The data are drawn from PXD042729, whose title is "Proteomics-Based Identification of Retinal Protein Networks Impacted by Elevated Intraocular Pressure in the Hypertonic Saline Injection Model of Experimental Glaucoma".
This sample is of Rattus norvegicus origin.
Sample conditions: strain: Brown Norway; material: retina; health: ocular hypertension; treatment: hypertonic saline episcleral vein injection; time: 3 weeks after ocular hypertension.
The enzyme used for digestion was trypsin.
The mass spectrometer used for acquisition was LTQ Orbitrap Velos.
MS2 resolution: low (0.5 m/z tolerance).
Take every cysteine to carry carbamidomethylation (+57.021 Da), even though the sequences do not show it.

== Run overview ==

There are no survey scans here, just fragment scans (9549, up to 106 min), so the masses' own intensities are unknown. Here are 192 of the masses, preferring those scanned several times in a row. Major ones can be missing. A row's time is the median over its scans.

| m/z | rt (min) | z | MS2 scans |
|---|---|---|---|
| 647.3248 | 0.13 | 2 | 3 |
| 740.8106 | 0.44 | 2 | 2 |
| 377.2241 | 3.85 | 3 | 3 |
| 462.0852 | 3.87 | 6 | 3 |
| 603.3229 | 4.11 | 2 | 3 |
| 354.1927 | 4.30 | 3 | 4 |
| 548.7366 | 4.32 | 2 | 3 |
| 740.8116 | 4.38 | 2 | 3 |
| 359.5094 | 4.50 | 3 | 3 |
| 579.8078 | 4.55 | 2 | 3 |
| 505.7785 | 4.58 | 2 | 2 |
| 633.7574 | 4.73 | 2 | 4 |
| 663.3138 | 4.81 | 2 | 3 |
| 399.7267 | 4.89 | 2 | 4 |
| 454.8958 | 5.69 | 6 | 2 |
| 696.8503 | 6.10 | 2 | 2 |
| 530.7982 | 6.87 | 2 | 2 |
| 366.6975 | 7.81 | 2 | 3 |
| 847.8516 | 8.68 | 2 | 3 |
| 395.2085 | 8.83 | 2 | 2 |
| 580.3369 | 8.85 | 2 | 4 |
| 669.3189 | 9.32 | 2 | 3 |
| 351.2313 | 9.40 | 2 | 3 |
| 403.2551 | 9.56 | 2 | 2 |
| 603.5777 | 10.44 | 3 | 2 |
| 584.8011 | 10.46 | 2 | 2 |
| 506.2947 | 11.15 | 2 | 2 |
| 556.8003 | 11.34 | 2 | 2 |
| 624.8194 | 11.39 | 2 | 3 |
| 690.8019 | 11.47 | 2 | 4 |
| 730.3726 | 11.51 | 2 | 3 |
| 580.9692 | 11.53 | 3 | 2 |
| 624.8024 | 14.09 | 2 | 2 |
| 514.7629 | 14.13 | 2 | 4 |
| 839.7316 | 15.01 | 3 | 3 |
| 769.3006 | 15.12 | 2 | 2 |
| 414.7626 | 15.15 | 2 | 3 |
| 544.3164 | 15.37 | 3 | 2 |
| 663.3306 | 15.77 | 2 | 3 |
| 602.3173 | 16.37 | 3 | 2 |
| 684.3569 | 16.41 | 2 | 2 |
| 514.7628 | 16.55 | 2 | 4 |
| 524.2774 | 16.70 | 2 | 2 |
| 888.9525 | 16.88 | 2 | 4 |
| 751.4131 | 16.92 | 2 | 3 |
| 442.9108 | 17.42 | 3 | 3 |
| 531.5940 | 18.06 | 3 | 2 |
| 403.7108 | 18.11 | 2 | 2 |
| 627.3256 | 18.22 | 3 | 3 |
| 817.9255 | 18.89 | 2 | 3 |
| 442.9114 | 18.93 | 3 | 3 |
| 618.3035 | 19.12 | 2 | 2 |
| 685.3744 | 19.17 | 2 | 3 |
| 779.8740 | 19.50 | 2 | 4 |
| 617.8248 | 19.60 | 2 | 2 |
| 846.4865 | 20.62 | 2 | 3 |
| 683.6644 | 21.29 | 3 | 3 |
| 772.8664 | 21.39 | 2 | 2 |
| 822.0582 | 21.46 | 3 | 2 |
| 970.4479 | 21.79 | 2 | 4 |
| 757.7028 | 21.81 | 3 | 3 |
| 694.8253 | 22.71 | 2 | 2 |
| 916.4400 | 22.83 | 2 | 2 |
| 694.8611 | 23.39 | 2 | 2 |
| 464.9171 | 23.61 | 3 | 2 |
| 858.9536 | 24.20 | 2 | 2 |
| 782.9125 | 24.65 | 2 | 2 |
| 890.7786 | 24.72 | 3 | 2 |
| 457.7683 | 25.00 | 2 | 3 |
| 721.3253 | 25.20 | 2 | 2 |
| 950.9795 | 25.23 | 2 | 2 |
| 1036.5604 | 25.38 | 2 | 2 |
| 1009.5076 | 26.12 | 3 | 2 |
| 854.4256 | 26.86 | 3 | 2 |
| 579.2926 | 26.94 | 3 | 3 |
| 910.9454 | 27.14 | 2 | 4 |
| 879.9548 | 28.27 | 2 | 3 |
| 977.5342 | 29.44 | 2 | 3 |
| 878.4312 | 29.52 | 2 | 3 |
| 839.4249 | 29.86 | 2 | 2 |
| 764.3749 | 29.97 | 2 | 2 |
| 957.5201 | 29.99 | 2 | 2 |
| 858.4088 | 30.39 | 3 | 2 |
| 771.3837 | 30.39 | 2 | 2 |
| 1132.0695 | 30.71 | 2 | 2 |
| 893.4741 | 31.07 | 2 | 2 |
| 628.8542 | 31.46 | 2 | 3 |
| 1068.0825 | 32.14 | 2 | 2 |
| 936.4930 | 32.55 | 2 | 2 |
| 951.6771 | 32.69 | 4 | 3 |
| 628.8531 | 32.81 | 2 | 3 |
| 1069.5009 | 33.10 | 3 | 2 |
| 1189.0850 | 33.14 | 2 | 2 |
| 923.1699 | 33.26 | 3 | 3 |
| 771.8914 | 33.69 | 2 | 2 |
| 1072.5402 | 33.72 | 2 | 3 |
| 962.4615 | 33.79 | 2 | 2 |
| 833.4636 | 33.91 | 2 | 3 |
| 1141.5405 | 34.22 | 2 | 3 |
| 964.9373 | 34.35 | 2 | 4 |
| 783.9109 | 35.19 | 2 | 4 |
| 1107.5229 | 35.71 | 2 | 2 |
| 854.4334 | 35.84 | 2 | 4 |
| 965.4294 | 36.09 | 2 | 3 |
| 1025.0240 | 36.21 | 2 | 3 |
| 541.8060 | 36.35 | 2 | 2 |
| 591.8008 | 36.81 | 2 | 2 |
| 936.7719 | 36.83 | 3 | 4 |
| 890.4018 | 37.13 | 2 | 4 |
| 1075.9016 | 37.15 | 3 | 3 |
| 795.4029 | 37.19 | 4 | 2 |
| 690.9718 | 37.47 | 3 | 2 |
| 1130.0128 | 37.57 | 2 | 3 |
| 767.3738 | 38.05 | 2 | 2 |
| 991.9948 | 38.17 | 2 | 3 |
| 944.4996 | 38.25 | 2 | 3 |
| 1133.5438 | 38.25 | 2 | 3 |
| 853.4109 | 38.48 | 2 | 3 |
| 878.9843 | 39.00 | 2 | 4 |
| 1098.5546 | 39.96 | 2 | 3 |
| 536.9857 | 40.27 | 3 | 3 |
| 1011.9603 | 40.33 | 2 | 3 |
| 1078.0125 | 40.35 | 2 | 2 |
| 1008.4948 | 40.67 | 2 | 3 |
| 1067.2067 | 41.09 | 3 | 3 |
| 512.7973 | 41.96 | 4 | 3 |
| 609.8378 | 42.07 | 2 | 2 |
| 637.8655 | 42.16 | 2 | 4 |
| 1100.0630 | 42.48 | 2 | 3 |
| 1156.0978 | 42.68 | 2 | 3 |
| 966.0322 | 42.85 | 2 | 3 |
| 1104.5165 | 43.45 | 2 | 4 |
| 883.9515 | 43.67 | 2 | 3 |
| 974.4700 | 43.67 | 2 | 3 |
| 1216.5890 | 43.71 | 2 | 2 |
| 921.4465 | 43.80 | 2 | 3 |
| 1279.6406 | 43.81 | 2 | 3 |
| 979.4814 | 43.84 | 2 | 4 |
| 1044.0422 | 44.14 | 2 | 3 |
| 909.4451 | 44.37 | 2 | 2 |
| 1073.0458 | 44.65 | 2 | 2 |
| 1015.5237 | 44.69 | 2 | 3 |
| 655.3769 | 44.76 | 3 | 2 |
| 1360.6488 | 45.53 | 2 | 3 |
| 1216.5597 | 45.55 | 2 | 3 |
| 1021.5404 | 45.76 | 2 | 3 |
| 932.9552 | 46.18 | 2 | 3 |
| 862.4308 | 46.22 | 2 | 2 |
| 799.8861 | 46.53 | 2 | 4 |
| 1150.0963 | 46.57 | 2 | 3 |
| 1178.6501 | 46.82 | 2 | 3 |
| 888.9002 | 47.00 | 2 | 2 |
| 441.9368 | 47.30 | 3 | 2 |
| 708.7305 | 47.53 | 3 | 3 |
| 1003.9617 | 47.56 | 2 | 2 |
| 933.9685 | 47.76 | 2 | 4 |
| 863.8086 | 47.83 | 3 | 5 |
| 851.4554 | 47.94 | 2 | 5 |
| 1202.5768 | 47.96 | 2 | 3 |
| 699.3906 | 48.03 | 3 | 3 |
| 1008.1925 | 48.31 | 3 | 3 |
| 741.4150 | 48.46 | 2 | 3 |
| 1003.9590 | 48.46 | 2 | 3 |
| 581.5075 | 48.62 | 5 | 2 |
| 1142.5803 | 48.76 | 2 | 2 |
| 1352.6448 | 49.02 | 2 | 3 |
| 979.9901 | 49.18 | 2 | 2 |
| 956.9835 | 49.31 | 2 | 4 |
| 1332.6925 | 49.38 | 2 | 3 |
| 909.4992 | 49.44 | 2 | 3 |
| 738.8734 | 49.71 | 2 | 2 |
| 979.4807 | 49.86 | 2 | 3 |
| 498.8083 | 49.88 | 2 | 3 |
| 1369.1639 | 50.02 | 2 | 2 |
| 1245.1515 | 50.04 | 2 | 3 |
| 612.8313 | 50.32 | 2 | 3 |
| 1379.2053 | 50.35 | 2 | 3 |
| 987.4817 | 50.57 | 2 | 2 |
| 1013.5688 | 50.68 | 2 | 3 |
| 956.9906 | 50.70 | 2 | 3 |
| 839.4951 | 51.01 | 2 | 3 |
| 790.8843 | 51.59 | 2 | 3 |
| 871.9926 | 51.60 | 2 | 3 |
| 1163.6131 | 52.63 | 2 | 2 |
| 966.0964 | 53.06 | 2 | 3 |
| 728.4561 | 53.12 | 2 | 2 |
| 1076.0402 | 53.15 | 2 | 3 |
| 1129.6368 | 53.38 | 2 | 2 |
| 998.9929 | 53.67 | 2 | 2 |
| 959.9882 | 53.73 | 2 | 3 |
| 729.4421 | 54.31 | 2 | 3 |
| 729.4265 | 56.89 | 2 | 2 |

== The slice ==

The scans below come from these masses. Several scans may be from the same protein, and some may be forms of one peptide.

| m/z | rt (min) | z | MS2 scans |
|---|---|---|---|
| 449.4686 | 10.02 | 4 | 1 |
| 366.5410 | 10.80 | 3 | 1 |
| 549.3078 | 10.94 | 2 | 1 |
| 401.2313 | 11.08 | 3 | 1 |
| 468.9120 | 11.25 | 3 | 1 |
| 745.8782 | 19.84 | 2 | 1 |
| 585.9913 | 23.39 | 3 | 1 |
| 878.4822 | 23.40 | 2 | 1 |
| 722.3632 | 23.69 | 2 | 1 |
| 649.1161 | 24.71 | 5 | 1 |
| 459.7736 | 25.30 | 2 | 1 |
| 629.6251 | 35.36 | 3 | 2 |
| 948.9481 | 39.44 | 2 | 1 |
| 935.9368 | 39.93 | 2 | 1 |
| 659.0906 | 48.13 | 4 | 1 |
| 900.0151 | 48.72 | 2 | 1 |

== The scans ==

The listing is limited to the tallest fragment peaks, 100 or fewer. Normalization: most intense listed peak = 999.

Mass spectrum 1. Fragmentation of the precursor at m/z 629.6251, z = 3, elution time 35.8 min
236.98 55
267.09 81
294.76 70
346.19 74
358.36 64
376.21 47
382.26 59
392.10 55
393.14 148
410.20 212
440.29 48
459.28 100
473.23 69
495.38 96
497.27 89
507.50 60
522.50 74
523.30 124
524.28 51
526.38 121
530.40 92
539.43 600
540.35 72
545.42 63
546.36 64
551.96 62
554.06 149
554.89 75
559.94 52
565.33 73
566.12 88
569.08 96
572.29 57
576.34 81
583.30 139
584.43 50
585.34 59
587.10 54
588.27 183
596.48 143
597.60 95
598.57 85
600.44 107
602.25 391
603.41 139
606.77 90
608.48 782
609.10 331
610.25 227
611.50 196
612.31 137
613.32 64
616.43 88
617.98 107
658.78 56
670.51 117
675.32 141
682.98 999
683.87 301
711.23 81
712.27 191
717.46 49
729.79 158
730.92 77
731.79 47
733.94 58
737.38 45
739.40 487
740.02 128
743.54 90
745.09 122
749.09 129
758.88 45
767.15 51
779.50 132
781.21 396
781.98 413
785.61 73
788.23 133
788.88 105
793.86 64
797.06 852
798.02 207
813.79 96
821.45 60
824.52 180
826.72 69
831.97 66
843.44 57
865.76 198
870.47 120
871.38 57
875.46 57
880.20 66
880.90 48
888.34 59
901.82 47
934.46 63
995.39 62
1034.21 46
Interpretation: M[+15.9949]FDLN[+0.9840]GDGKLGLSEMSR
Match confidence: probable
From: Calretinin (Calb2, P47728)
Annotation:
m/z 393.14: y3
m/z 609.10: y5
m/z 779.50: y7
m/z 539.43: y10++
m/z 682.98: y13++
m/z 739.40: y14++
m/z 797.06: y15++
m/z 870.47: y16++
m/z 410.20: b3
m/z 523.30: b4
m/z 995.39: b9
m/z 583.30: b11++
m/z 813.79: b15++
m/z 392.10: b3-H2O
m/z 267.09: a2
m/z 524.28: b4 isotope

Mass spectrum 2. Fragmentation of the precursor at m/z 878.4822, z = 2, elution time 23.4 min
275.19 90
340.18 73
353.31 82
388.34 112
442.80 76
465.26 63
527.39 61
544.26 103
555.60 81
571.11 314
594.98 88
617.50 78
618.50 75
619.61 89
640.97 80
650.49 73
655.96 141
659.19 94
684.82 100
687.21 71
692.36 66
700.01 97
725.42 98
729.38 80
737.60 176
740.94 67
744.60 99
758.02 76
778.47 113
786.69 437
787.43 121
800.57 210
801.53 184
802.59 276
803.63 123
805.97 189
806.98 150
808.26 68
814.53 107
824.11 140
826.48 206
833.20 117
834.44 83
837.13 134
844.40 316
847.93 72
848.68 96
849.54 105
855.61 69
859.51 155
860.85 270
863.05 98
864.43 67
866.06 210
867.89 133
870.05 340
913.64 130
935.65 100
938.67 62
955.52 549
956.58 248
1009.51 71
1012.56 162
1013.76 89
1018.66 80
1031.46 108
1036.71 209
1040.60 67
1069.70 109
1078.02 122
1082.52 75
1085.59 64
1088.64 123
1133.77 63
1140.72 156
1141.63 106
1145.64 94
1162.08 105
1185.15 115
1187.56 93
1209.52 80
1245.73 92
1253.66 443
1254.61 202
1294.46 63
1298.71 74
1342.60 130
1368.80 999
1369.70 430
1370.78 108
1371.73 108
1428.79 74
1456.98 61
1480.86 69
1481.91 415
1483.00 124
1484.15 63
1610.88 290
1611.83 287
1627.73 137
Interpretation: AIVVGERTEGGALDLQK
Match confidence: confident
From: Retinol-binding protein 3 (Rbp3, G3V8Q4)
Annotation:
m/z 275.19: y2
m/z 388.34: y3
m/z 744.60: y7
m/z 801.53: y8
m/z 1031.46: y10
m/z 1187.56: y11
m/z 786.69: y15++
m/z 725.42: b7
m/z 826.48: b8
m/z 955.52: b9
m/z 1012.56: b10
m/z 1069.70: b11
m/z 1140.72: b12
m/z 571.11: b12++
m/z 1253.66: b13
m/z 1368.80: b14
m/z 1481.91: b15
m/z 1298.71: y12-H2O
m/z 938.67: b9-NH3
m/z 956.58: b9 isotope
m/z 1141.63: b12 isotope
m/z 1254.61: b13 isotope
m/z 1369.70: b14 isotope
m/z 1483.00: b15 isotope

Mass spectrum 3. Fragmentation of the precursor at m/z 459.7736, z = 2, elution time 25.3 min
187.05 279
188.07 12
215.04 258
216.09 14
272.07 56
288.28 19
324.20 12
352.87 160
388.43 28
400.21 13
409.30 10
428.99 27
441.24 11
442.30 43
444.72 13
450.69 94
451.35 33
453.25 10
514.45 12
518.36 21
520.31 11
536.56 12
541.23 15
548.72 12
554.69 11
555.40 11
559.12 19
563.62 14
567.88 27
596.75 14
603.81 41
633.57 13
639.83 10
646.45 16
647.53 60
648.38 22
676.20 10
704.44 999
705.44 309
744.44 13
Interpretation: TLGPYVLR
Match confidence: confident
From: Retinol-binding protein 3 (Rbp3, G3V8Q4)
Annotation:
m/z 647.53: y5
m/z 704.44: y6
m/z 352.87: y6++
m/z 215.04: b2
m/z 272.07: b3
m/z 187.05: a2
m/z 450.69: p-H2O++
m/z 648.38: y5 isotope
m/z 705.44: y6 isotope

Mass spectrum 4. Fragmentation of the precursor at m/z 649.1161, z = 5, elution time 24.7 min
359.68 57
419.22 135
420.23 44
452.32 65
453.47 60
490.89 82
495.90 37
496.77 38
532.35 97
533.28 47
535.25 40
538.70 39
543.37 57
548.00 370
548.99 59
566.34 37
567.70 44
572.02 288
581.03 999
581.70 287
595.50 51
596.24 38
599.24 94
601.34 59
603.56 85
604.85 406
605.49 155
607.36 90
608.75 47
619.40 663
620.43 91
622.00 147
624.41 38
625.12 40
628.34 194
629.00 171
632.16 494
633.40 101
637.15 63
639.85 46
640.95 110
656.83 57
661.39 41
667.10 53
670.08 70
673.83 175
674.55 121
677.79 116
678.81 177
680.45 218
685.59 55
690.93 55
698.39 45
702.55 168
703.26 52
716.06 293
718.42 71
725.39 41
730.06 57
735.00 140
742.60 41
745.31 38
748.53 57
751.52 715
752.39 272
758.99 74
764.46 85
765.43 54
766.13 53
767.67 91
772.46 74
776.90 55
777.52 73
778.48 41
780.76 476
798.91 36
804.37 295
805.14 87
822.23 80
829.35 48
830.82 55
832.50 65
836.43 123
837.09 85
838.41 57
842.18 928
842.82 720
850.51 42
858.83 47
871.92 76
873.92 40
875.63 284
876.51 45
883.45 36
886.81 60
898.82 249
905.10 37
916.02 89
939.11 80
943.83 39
Interpretation: HGGPADEERHVGDLGNVAAGKDGVANVSIEDR
Match confidence: confident
From: Superoxide dismutase [Cu-Zn] (Sod1, P07632)
Annotation:
m/z 419.22: y3
m/z 532.35: y4
m/z 619.40: y5
m/z 718.42: y6
m/z 832.50: y7
m/z 716.06: y14++
m/z 751.52: y15++
m/z 535.25: b6
m/z 622.00: b12++
m/z 764.46: b15++
m/z 548.00: b16+++
m/z 581.03: b17+++
m/z 604.85: b18+++
m/z 780.76: b24+++
m/z 842.18: b26+++
m/z 680.45: y13++ or y21-H2O+++
m/z 620.43: y5 isotope

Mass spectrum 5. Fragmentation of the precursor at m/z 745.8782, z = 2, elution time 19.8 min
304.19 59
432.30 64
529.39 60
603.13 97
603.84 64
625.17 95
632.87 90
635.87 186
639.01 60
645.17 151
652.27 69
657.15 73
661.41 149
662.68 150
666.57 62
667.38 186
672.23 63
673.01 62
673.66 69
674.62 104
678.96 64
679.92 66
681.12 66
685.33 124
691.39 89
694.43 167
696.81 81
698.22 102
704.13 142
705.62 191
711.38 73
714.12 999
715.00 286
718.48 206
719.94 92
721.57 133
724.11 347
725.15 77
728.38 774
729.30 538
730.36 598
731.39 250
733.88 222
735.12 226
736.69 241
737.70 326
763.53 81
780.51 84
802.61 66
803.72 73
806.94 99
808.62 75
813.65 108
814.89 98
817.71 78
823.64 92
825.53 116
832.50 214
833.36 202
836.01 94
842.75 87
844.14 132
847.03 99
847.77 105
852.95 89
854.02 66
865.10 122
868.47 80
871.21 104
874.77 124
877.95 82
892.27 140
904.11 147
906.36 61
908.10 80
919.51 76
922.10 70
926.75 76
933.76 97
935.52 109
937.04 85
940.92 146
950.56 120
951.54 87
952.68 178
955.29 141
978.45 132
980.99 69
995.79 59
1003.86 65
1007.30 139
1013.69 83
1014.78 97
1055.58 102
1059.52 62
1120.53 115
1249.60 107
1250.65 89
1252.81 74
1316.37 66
Interpretation: IQELEDM[+15.9949]LAKER
Match confidence: probable
From: Lamin-B1 (Lmnb1, P70615)
Annotation:
m/z 304.19: y2
m/z 432.30: y3
m/z 763.53: y6
m/z 1007.30: y8
m/z 1120.53: y9
m/z 1249.60: y10
m/z 728.38: b6
m/z 1059.52: b9
m/z 711.38: b6-NH3
m/z 737.70: p-NH3++
m/z 1250.65: y10 isotope

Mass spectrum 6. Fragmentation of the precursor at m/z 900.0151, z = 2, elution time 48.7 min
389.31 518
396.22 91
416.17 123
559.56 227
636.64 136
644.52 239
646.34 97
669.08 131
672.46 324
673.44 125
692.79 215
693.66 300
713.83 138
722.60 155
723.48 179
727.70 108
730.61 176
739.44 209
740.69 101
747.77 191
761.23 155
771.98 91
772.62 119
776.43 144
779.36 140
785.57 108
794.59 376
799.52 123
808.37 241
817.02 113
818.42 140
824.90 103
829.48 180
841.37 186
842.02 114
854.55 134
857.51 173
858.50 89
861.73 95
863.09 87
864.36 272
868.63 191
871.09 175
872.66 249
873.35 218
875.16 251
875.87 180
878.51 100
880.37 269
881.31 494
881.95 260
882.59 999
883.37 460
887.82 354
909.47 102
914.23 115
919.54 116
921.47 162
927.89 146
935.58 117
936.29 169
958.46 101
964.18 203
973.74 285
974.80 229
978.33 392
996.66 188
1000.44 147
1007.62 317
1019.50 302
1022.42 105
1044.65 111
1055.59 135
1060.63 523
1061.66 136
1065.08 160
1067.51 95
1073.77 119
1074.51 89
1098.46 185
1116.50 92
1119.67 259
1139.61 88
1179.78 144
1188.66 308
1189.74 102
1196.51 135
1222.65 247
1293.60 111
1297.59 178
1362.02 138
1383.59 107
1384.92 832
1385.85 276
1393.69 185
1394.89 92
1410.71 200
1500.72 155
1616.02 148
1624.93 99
Interpretation: ALTEPVQSTSLIGILTR
Match confidence: confident
From: Protein phosphatase 1 regulatory subunit 21 (Ppp1r21, F1LYZ8)
Annotation:
m/z 389.31: y3
m/z 559.56: y5
m/z 672.46: y6
m/z 785.57: y7
m/z 872.66: y8
m/z 973.74: y9
m/z 1060.63: y10
m/z 1188.66: y11
m/z 644.52: y12++
m/z 1384.92: y13
m/z 739.44: b7
m/z 1297.59: b13
m/z 1410.71: b14
m/z 1624.93: b16
m/z 909.47: b9-H2O
m/z 1222.65: b12-H2O
m/z 673.44: y6 isotope
m/z 1061.66: y10 isotope
m/z 1189.74: y11 isotope
m/z 1385.85: y13 isotope

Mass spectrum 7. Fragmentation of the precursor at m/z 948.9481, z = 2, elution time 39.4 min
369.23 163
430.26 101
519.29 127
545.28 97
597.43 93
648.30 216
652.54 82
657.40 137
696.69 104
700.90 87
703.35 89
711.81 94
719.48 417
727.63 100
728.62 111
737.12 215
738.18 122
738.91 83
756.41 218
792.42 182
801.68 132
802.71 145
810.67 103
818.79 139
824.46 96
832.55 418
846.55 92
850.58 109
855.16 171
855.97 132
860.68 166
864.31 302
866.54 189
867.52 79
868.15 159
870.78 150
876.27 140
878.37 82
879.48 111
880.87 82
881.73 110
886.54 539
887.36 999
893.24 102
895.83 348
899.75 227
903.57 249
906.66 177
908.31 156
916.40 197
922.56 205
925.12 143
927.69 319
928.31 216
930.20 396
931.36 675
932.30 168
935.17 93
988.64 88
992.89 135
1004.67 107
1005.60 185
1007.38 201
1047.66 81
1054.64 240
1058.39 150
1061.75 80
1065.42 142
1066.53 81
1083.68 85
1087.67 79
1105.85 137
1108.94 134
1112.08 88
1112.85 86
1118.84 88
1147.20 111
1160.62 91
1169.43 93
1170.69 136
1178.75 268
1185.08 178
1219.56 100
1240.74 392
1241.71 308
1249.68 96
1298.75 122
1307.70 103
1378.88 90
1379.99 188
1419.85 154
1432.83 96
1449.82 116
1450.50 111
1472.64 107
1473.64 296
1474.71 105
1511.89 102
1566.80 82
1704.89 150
Interpretation: EFGNSLPSATSSSSPPGFK
Match confidence: probable
From: Cilia and flagella associated protein 54 (Cfap54, A0A8I5ZKH9)
Annotation:
m/z 545.28: y5
m/z 719.48: y7
m/z 1249.68: y13
m/z 648.30: b6
m/z 832.55: b8
m/z 903.57: b9
m/z 1004.67: b10
m/z 1178.75: b12
m/z 1047.66: y11-H2O
m/z 430.26: b4-H2O
m/z 886.54: b9-NH3
m/z 1160.62: b12-H2O
m/z 1432.83: y15-NH3 or b15-NH3
m/z 1449.82: y15 or b15

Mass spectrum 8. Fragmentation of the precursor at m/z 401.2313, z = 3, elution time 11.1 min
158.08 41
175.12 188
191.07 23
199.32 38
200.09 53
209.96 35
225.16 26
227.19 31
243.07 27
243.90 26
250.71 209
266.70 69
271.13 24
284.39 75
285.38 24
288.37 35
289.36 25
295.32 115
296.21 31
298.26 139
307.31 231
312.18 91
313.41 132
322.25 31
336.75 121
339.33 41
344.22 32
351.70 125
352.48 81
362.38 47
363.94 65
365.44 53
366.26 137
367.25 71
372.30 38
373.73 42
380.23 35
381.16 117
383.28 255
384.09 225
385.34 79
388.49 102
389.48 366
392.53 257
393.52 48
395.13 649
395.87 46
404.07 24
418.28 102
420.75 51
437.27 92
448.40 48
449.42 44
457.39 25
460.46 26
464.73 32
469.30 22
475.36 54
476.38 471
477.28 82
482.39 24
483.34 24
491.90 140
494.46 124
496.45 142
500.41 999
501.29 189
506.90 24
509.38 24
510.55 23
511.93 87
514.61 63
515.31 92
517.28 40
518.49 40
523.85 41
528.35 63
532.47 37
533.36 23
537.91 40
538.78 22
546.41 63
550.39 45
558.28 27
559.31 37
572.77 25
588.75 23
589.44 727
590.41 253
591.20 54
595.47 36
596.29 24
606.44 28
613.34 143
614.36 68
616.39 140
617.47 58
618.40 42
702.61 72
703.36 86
Interpretation: RGVYLLTSHR
Match confidence: confident
From: Retinol-binding protein 3 (Rbp3, G3V8Q4)
Annotation:
m/z 175.12: y1
m/z 312.18: y2
m/z 500.41: y4
m/z 250.71: y4++
m/z 613.34: y5
m/z 307.31: y5++
m/z 313.41: b3
m/z 476.38: b4
m/z 589.44: b5
m/z 702.61: b6
m/z 351.70: b6++
m/z 477.28: b4 isotope
m/z 501.29: y4 isotope
m/z 590.41: b5 isotope
m/z 614.36: y5 isotope

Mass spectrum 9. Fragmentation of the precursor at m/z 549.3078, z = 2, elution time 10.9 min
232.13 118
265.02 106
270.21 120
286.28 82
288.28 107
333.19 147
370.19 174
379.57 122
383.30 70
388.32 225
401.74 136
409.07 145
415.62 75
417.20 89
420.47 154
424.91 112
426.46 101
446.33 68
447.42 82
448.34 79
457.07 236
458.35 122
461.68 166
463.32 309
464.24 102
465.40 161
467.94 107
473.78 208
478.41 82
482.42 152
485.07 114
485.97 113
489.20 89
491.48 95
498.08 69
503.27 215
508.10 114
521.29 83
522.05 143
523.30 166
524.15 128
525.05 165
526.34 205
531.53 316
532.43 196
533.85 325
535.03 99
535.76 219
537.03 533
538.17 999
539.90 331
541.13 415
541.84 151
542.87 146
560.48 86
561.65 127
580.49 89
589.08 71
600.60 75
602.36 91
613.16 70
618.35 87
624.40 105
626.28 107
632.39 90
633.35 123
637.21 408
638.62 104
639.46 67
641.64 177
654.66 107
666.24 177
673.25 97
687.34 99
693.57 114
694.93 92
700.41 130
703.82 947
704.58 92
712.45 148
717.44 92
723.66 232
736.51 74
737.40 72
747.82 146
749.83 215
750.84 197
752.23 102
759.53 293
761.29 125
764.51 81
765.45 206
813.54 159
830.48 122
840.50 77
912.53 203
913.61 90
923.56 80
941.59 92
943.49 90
Interpretation: GKFKVESFR
Match confidence: confident
From: Phosphatidylethanolamine-binding protein 1 (Pebp1, P31044)
Annotation:
m/z 409.07: y3
m/z 538.17: y4
m/z 637.21: y5
m/z 765.45: y6
m/z 383.30: y6++
m/z 912.53: y7
m/z 333.19: b3
m/z 560.48: b5
m/z 923.56: b8
m/z 539.90: p-H2O++
m/z 541.13: p-NH3++
m/z 913.61: y7 isotope

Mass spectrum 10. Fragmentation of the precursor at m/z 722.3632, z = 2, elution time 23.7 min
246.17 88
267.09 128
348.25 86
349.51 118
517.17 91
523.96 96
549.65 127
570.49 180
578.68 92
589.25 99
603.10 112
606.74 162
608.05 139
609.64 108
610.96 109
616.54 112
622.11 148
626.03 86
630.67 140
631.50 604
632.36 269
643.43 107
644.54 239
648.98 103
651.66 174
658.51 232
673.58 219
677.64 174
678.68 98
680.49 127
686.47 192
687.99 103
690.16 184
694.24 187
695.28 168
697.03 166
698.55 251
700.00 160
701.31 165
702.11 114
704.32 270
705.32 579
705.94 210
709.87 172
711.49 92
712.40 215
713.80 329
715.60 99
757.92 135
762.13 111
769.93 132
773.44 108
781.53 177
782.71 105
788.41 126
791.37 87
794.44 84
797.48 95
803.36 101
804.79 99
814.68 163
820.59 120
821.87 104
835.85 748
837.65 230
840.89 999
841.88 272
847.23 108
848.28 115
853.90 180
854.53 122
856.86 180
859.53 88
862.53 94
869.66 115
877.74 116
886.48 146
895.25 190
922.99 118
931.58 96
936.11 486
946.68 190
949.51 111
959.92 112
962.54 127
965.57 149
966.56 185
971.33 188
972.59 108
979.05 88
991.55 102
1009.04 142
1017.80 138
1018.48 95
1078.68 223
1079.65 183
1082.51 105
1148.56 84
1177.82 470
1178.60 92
Interpretation: HEVLEDNVGYLR
Match confidence: confident
From: Retinol-binding protein 3 (Rbp3, G3V8Q4)
Annotation:
m/z 965.57: y8
m/z 1078.68: y9
m/z 1177.82: y10
m/z 267.09: b2
m/z 837.65: b7
m/z 348.25: b3-H2O
m/z 705.32: b6-H2O
m/z 713.80: p-H2O++
m/z 1079.65: y9 isotope

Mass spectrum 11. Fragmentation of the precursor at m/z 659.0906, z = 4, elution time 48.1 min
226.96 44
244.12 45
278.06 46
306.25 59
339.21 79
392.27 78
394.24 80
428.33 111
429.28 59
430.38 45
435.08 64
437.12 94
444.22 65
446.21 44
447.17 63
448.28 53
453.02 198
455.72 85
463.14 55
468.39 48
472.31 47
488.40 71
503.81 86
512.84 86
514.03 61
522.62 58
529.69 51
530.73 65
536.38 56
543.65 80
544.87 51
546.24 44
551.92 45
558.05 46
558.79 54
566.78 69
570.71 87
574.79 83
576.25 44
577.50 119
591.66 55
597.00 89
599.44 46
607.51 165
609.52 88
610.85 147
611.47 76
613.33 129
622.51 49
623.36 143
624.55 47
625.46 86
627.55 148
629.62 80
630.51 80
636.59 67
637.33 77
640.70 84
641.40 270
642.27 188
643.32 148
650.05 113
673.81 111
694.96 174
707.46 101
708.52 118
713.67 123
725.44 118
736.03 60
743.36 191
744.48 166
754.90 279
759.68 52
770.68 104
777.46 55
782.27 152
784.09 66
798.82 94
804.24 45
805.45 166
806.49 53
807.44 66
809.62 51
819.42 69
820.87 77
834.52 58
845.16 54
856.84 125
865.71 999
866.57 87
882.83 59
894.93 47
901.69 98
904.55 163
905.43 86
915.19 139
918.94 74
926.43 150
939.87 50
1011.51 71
Interpretation: HNPGGPSSAVPLVLSYFQGPEAGPVR
Match confidence: probable
From: Retinol-binding protein 3 (Rbp3, G3V8Q4)
Annotation:
m/z 428.33: y4
m/z 725.44: y7
m/z 865.71: y16++
m/z 915.19: y17++
m/z 463.14: b5
m/z 805.45: b9
m/z 904.55: b10
m/z 453.02: b10++
m/z 607.51: b13++
m/z 926.43: b18++
m/z 707.46: b15++ or y7-H2O
m/z 806.49: b9 isotope
m/z 905.43: b10 isotope

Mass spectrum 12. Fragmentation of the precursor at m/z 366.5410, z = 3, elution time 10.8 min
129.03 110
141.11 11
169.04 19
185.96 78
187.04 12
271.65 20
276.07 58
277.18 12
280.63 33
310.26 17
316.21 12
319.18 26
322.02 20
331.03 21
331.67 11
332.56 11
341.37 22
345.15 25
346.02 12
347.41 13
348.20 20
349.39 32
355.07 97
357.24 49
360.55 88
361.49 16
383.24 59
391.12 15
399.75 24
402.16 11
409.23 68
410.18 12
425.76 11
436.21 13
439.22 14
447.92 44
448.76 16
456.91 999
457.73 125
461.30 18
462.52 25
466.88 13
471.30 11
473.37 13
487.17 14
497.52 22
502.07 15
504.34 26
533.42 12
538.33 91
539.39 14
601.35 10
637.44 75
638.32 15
Same neutral mass as scan 9, in a different charge state and at about the same time. Shared peaks include scan 9's y3, y4, y5 and y6++.
Interpretation: GKFKVESFR
Match confidence: confident
From: Phosphatidylethanolamine-binding protein 1 (Pebp1, P31044)
Annotation:
m/z 409.23: y3
m/z 538.33: y4
m/z 637.44: y5
m/z 319.18: y5++
m/z 383.24: y6++
m/z 456.91: y7++
m/z 185.96: b2
m/z 280.63: b5++
m/z 345.15: b6++
m/z 462.52: b8++
m/z 360.55: p-H2O+++
m/z 410.18: y3 isotope
m/z 539.39: y4 isotope
m/z 638.32: y5 isotope

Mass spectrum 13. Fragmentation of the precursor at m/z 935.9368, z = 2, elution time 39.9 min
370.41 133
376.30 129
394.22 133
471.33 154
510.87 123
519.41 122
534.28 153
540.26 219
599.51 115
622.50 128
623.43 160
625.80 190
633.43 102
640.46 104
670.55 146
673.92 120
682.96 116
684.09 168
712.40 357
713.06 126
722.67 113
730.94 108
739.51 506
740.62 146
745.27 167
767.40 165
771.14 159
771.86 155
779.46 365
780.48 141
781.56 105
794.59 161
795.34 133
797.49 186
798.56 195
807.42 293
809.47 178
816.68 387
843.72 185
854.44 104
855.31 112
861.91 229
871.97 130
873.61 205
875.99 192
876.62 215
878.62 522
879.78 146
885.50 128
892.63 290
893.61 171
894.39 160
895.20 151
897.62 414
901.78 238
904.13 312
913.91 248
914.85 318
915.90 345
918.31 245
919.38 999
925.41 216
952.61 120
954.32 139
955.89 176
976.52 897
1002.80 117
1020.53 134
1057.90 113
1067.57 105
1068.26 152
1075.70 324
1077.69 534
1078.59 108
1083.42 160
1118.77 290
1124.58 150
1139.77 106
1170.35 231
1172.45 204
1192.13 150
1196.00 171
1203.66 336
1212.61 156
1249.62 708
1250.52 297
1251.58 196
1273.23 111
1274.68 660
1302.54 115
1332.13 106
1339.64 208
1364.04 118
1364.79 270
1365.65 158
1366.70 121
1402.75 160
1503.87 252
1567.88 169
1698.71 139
Compared with scan 1, this peptide measures about 15.99 Da lighter. Shared peaks include scan 1's y7, y13++ and y14++. Shifted by that mass: scan 1's b3 to 394.22.
Interpretation: MFDLN[+0.9840]GDGKLGLSEMSR
Match confidence: confident
From: Calretinin (Calb2, P47728)
Annotation:
m/z 779.46: y7
m/z 892.63: y8
m/z 1020.53: y9
m/z 510.87: y9++
m/z 1077.69: y10
m/z 1249.62: y12
m/z 1364.79: y13
m/z 682.96: y13++
m/z 739.51: y14++
m/z 394.22: b3
m/z 376.30: y3-NH3 or b3-H2O
m/z 780.48: y7 isotope
m/z 893.61: y8 isotope
m/z 1078.59: y10 isotope
m/z 1250.52: y12 isotope
m/z 1365.65: y13 isotope

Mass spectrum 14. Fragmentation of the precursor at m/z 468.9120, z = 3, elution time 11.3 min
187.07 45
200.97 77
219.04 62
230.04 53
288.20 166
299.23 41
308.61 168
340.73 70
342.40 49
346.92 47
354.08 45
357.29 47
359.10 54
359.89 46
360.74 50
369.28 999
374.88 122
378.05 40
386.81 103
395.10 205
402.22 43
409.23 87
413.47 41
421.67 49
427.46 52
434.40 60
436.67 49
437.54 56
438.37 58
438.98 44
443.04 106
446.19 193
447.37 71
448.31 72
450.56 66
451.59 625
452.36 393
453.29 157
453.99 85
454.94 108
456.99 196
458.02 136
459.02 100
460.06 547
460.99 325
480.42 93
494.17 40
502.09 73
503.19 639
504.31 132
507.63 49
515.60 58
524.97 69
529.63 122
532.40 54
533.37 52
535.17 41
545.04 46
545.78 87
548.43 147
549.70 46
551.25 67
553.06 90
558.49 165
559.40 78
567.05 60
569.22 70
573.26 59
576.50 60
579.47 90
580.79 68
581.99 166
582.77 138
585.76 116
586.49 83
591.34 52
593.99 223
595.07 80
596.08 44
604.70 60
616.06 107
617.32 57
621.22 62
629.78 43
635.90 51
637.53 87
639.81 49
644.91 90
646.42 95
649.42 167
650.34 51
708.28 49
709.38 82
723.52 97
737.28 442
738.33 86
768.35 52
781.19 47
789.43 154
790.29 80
Interpretation: FAAKGEGQLGAAER
Match confidence: confident
From: Elongation factor 2 (Eef2, P05197)
Annotation:
m/z 446.19: y4
m/z 503.19: y5
m/z 558.49: y11++
m/z 593.99: y12++
m/z 219.04: b2
m/z 789.43: b8
m/z 395.10: b8++
m/z 451.59: b9++
m/z 480.42: b10++
m/z 616.06: b13++ or y6
m/z 447.37: y4 isotope
m/z 504.31: y5 isotope
m/z 790.29: b8 isotope

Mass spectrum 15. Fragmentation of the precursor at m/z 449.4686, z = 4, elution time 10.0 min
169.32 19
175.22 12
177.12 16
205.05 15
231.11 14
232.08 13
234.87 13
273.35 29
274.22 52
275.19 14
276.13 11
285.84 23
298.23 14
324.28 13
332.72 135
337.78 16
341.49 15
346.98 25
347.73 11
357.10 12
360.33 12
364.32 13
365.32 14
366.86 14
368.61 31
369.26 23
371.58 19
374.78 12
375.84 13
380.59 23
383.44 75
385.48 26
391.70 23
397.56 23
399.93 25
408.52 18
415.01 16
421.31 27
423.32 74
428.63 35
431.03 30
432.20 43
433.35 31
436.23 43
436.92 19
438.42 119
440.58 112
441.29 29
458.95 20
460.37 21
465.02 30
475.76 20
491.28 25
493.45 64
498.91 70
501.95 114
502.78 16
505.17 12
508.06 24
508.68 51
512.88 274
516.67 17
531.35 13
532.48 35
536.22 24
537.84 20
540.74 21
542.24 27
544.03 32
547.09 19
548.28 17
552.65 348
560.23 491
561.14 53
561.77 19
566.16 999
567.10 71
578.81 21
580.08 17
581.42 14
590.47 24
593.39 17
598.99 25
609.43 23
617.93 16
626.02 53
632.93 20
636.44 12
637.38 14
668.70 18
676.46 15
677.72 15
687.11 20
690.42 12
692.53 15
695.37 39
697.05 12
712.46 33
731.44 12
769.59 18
Interpretation: VCREFTEREQGEVR
Match confidence: probable
From: Ubiquitin carboxyl-terminal hydrolase isozyme L1 (Uchl1, Q00981)
Annotation:
m/z 274.22: y2
m/z 460.37: y4
m/z 501.95: y8++
m/z 552.65: y9++
m/z 512.88: y12+++
m/z 566.16: y13+++
m/z 560.23: y13-H2O+++

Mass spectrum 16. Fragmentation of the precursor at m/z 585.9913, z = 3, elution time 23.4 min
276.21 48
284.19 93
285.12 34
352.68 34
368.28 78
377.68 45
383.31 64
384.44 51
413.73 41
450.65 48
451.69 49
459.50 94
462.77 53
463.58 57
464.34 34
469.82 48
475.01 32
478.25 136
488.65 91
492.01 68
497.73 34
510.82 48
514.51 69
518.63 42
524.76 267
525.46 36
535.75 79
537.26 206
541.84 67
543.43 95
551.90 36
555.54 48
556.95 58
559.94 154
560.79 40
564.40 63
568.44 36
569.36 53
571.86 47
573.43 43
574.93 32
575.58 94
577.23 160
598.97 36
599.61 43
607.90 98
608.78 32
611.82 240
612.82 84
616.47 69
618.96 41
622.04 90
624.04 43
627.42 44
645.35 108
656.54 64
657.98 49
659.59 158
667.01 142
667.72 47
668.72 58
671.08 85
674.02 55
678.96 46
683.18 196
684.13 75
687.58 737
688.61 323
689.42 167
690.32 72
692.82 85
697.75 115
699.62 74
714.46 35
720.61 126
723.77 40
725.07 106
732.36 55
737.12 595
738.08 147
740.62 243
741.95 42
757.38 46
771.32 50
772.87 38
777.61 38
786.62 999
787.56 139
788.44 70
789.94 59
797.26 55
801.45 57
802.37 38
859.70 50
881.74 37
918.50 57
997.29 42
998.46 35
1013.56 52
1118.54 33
Interpretation: AIVVGERTEGGALDLQK
Match confidence: confident
From: Retinol-binding protein 3 (Rbp3, G3V8Q4)
Annotation:
m/z 616.47: y5
m/z 801.45: y8
m/z 737.12: y14++
m/z 786.62: y15++
m/z 524.76: y15+++
m/z 284.19: b3
m/z 383.31: b4
m/z 569.36: b6
m/z 478.25: b9++
m/z 687.58: y13++ or y6
m/z 802.37: y8 isotope

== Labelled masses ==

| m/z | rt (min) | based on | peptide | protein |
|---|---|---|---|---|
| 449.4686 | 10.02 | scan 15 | VCREFTEREQGEVR | Uchl1 |
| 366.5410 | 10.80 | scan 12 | GKFKVESFR | Pebp1 |
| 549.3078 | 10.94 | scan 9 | GKFKVESFR | Pebp1 |
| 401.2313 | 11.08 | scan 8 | RGVYLLTSHR | Rbp3 |
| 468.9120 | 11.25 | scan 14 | FAAKGEGQLGAAER | Eef2 |
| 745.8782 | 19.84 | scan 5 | IQELEDM[+15.9949]LAKER | Lmnb1 |
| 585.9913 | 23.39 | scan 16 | AIVVGERTEGGALDLQK | Rbp3 |
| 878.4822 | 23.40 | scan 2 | AIVVGERTEGGALDLQK | Rbp3 |
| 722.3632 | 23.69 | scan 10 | HEVLEDNVGYLR | Rbp3 |
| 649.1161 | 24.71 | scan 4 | HGGPADEERHVGDLGNVAAGKDGVANVSIEDR | Sod1 |
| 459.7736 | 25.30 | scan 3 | TLGPYVLR | Rbp3 |
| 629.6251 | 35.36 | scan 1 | M[+15.9949]FDLN[+0.9840]GDGKLGLSEMSR | Calb2 |
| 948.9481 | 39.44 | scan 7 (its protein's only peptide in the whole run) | EFGNSLPSATSSSSPPGFK | Cfap54 (rests on one peptide) |
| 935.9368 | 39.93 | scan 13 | MFDLN[+0.9840]GDGKLGLSEMSR | Calb2 |
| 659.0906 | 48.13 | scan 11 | HNPGGPSSAVPLVLSYFQGPEAGPVR | Rbp3 |
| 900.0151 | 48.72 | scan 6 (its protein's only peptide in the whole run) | ALTEPVQSTSLIGILTR | Ppp1r21 (rests on one peptide) |

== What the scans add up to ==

- Scans 2, 3, 8, 10, 11 and 16: 5 peptides of Retinol-binding protein 3 (Rbp3, G3V8Q4). These scans cover residues 123-134, 252-268, 453-460, 478-503 and 533-542 of its 1234 residues.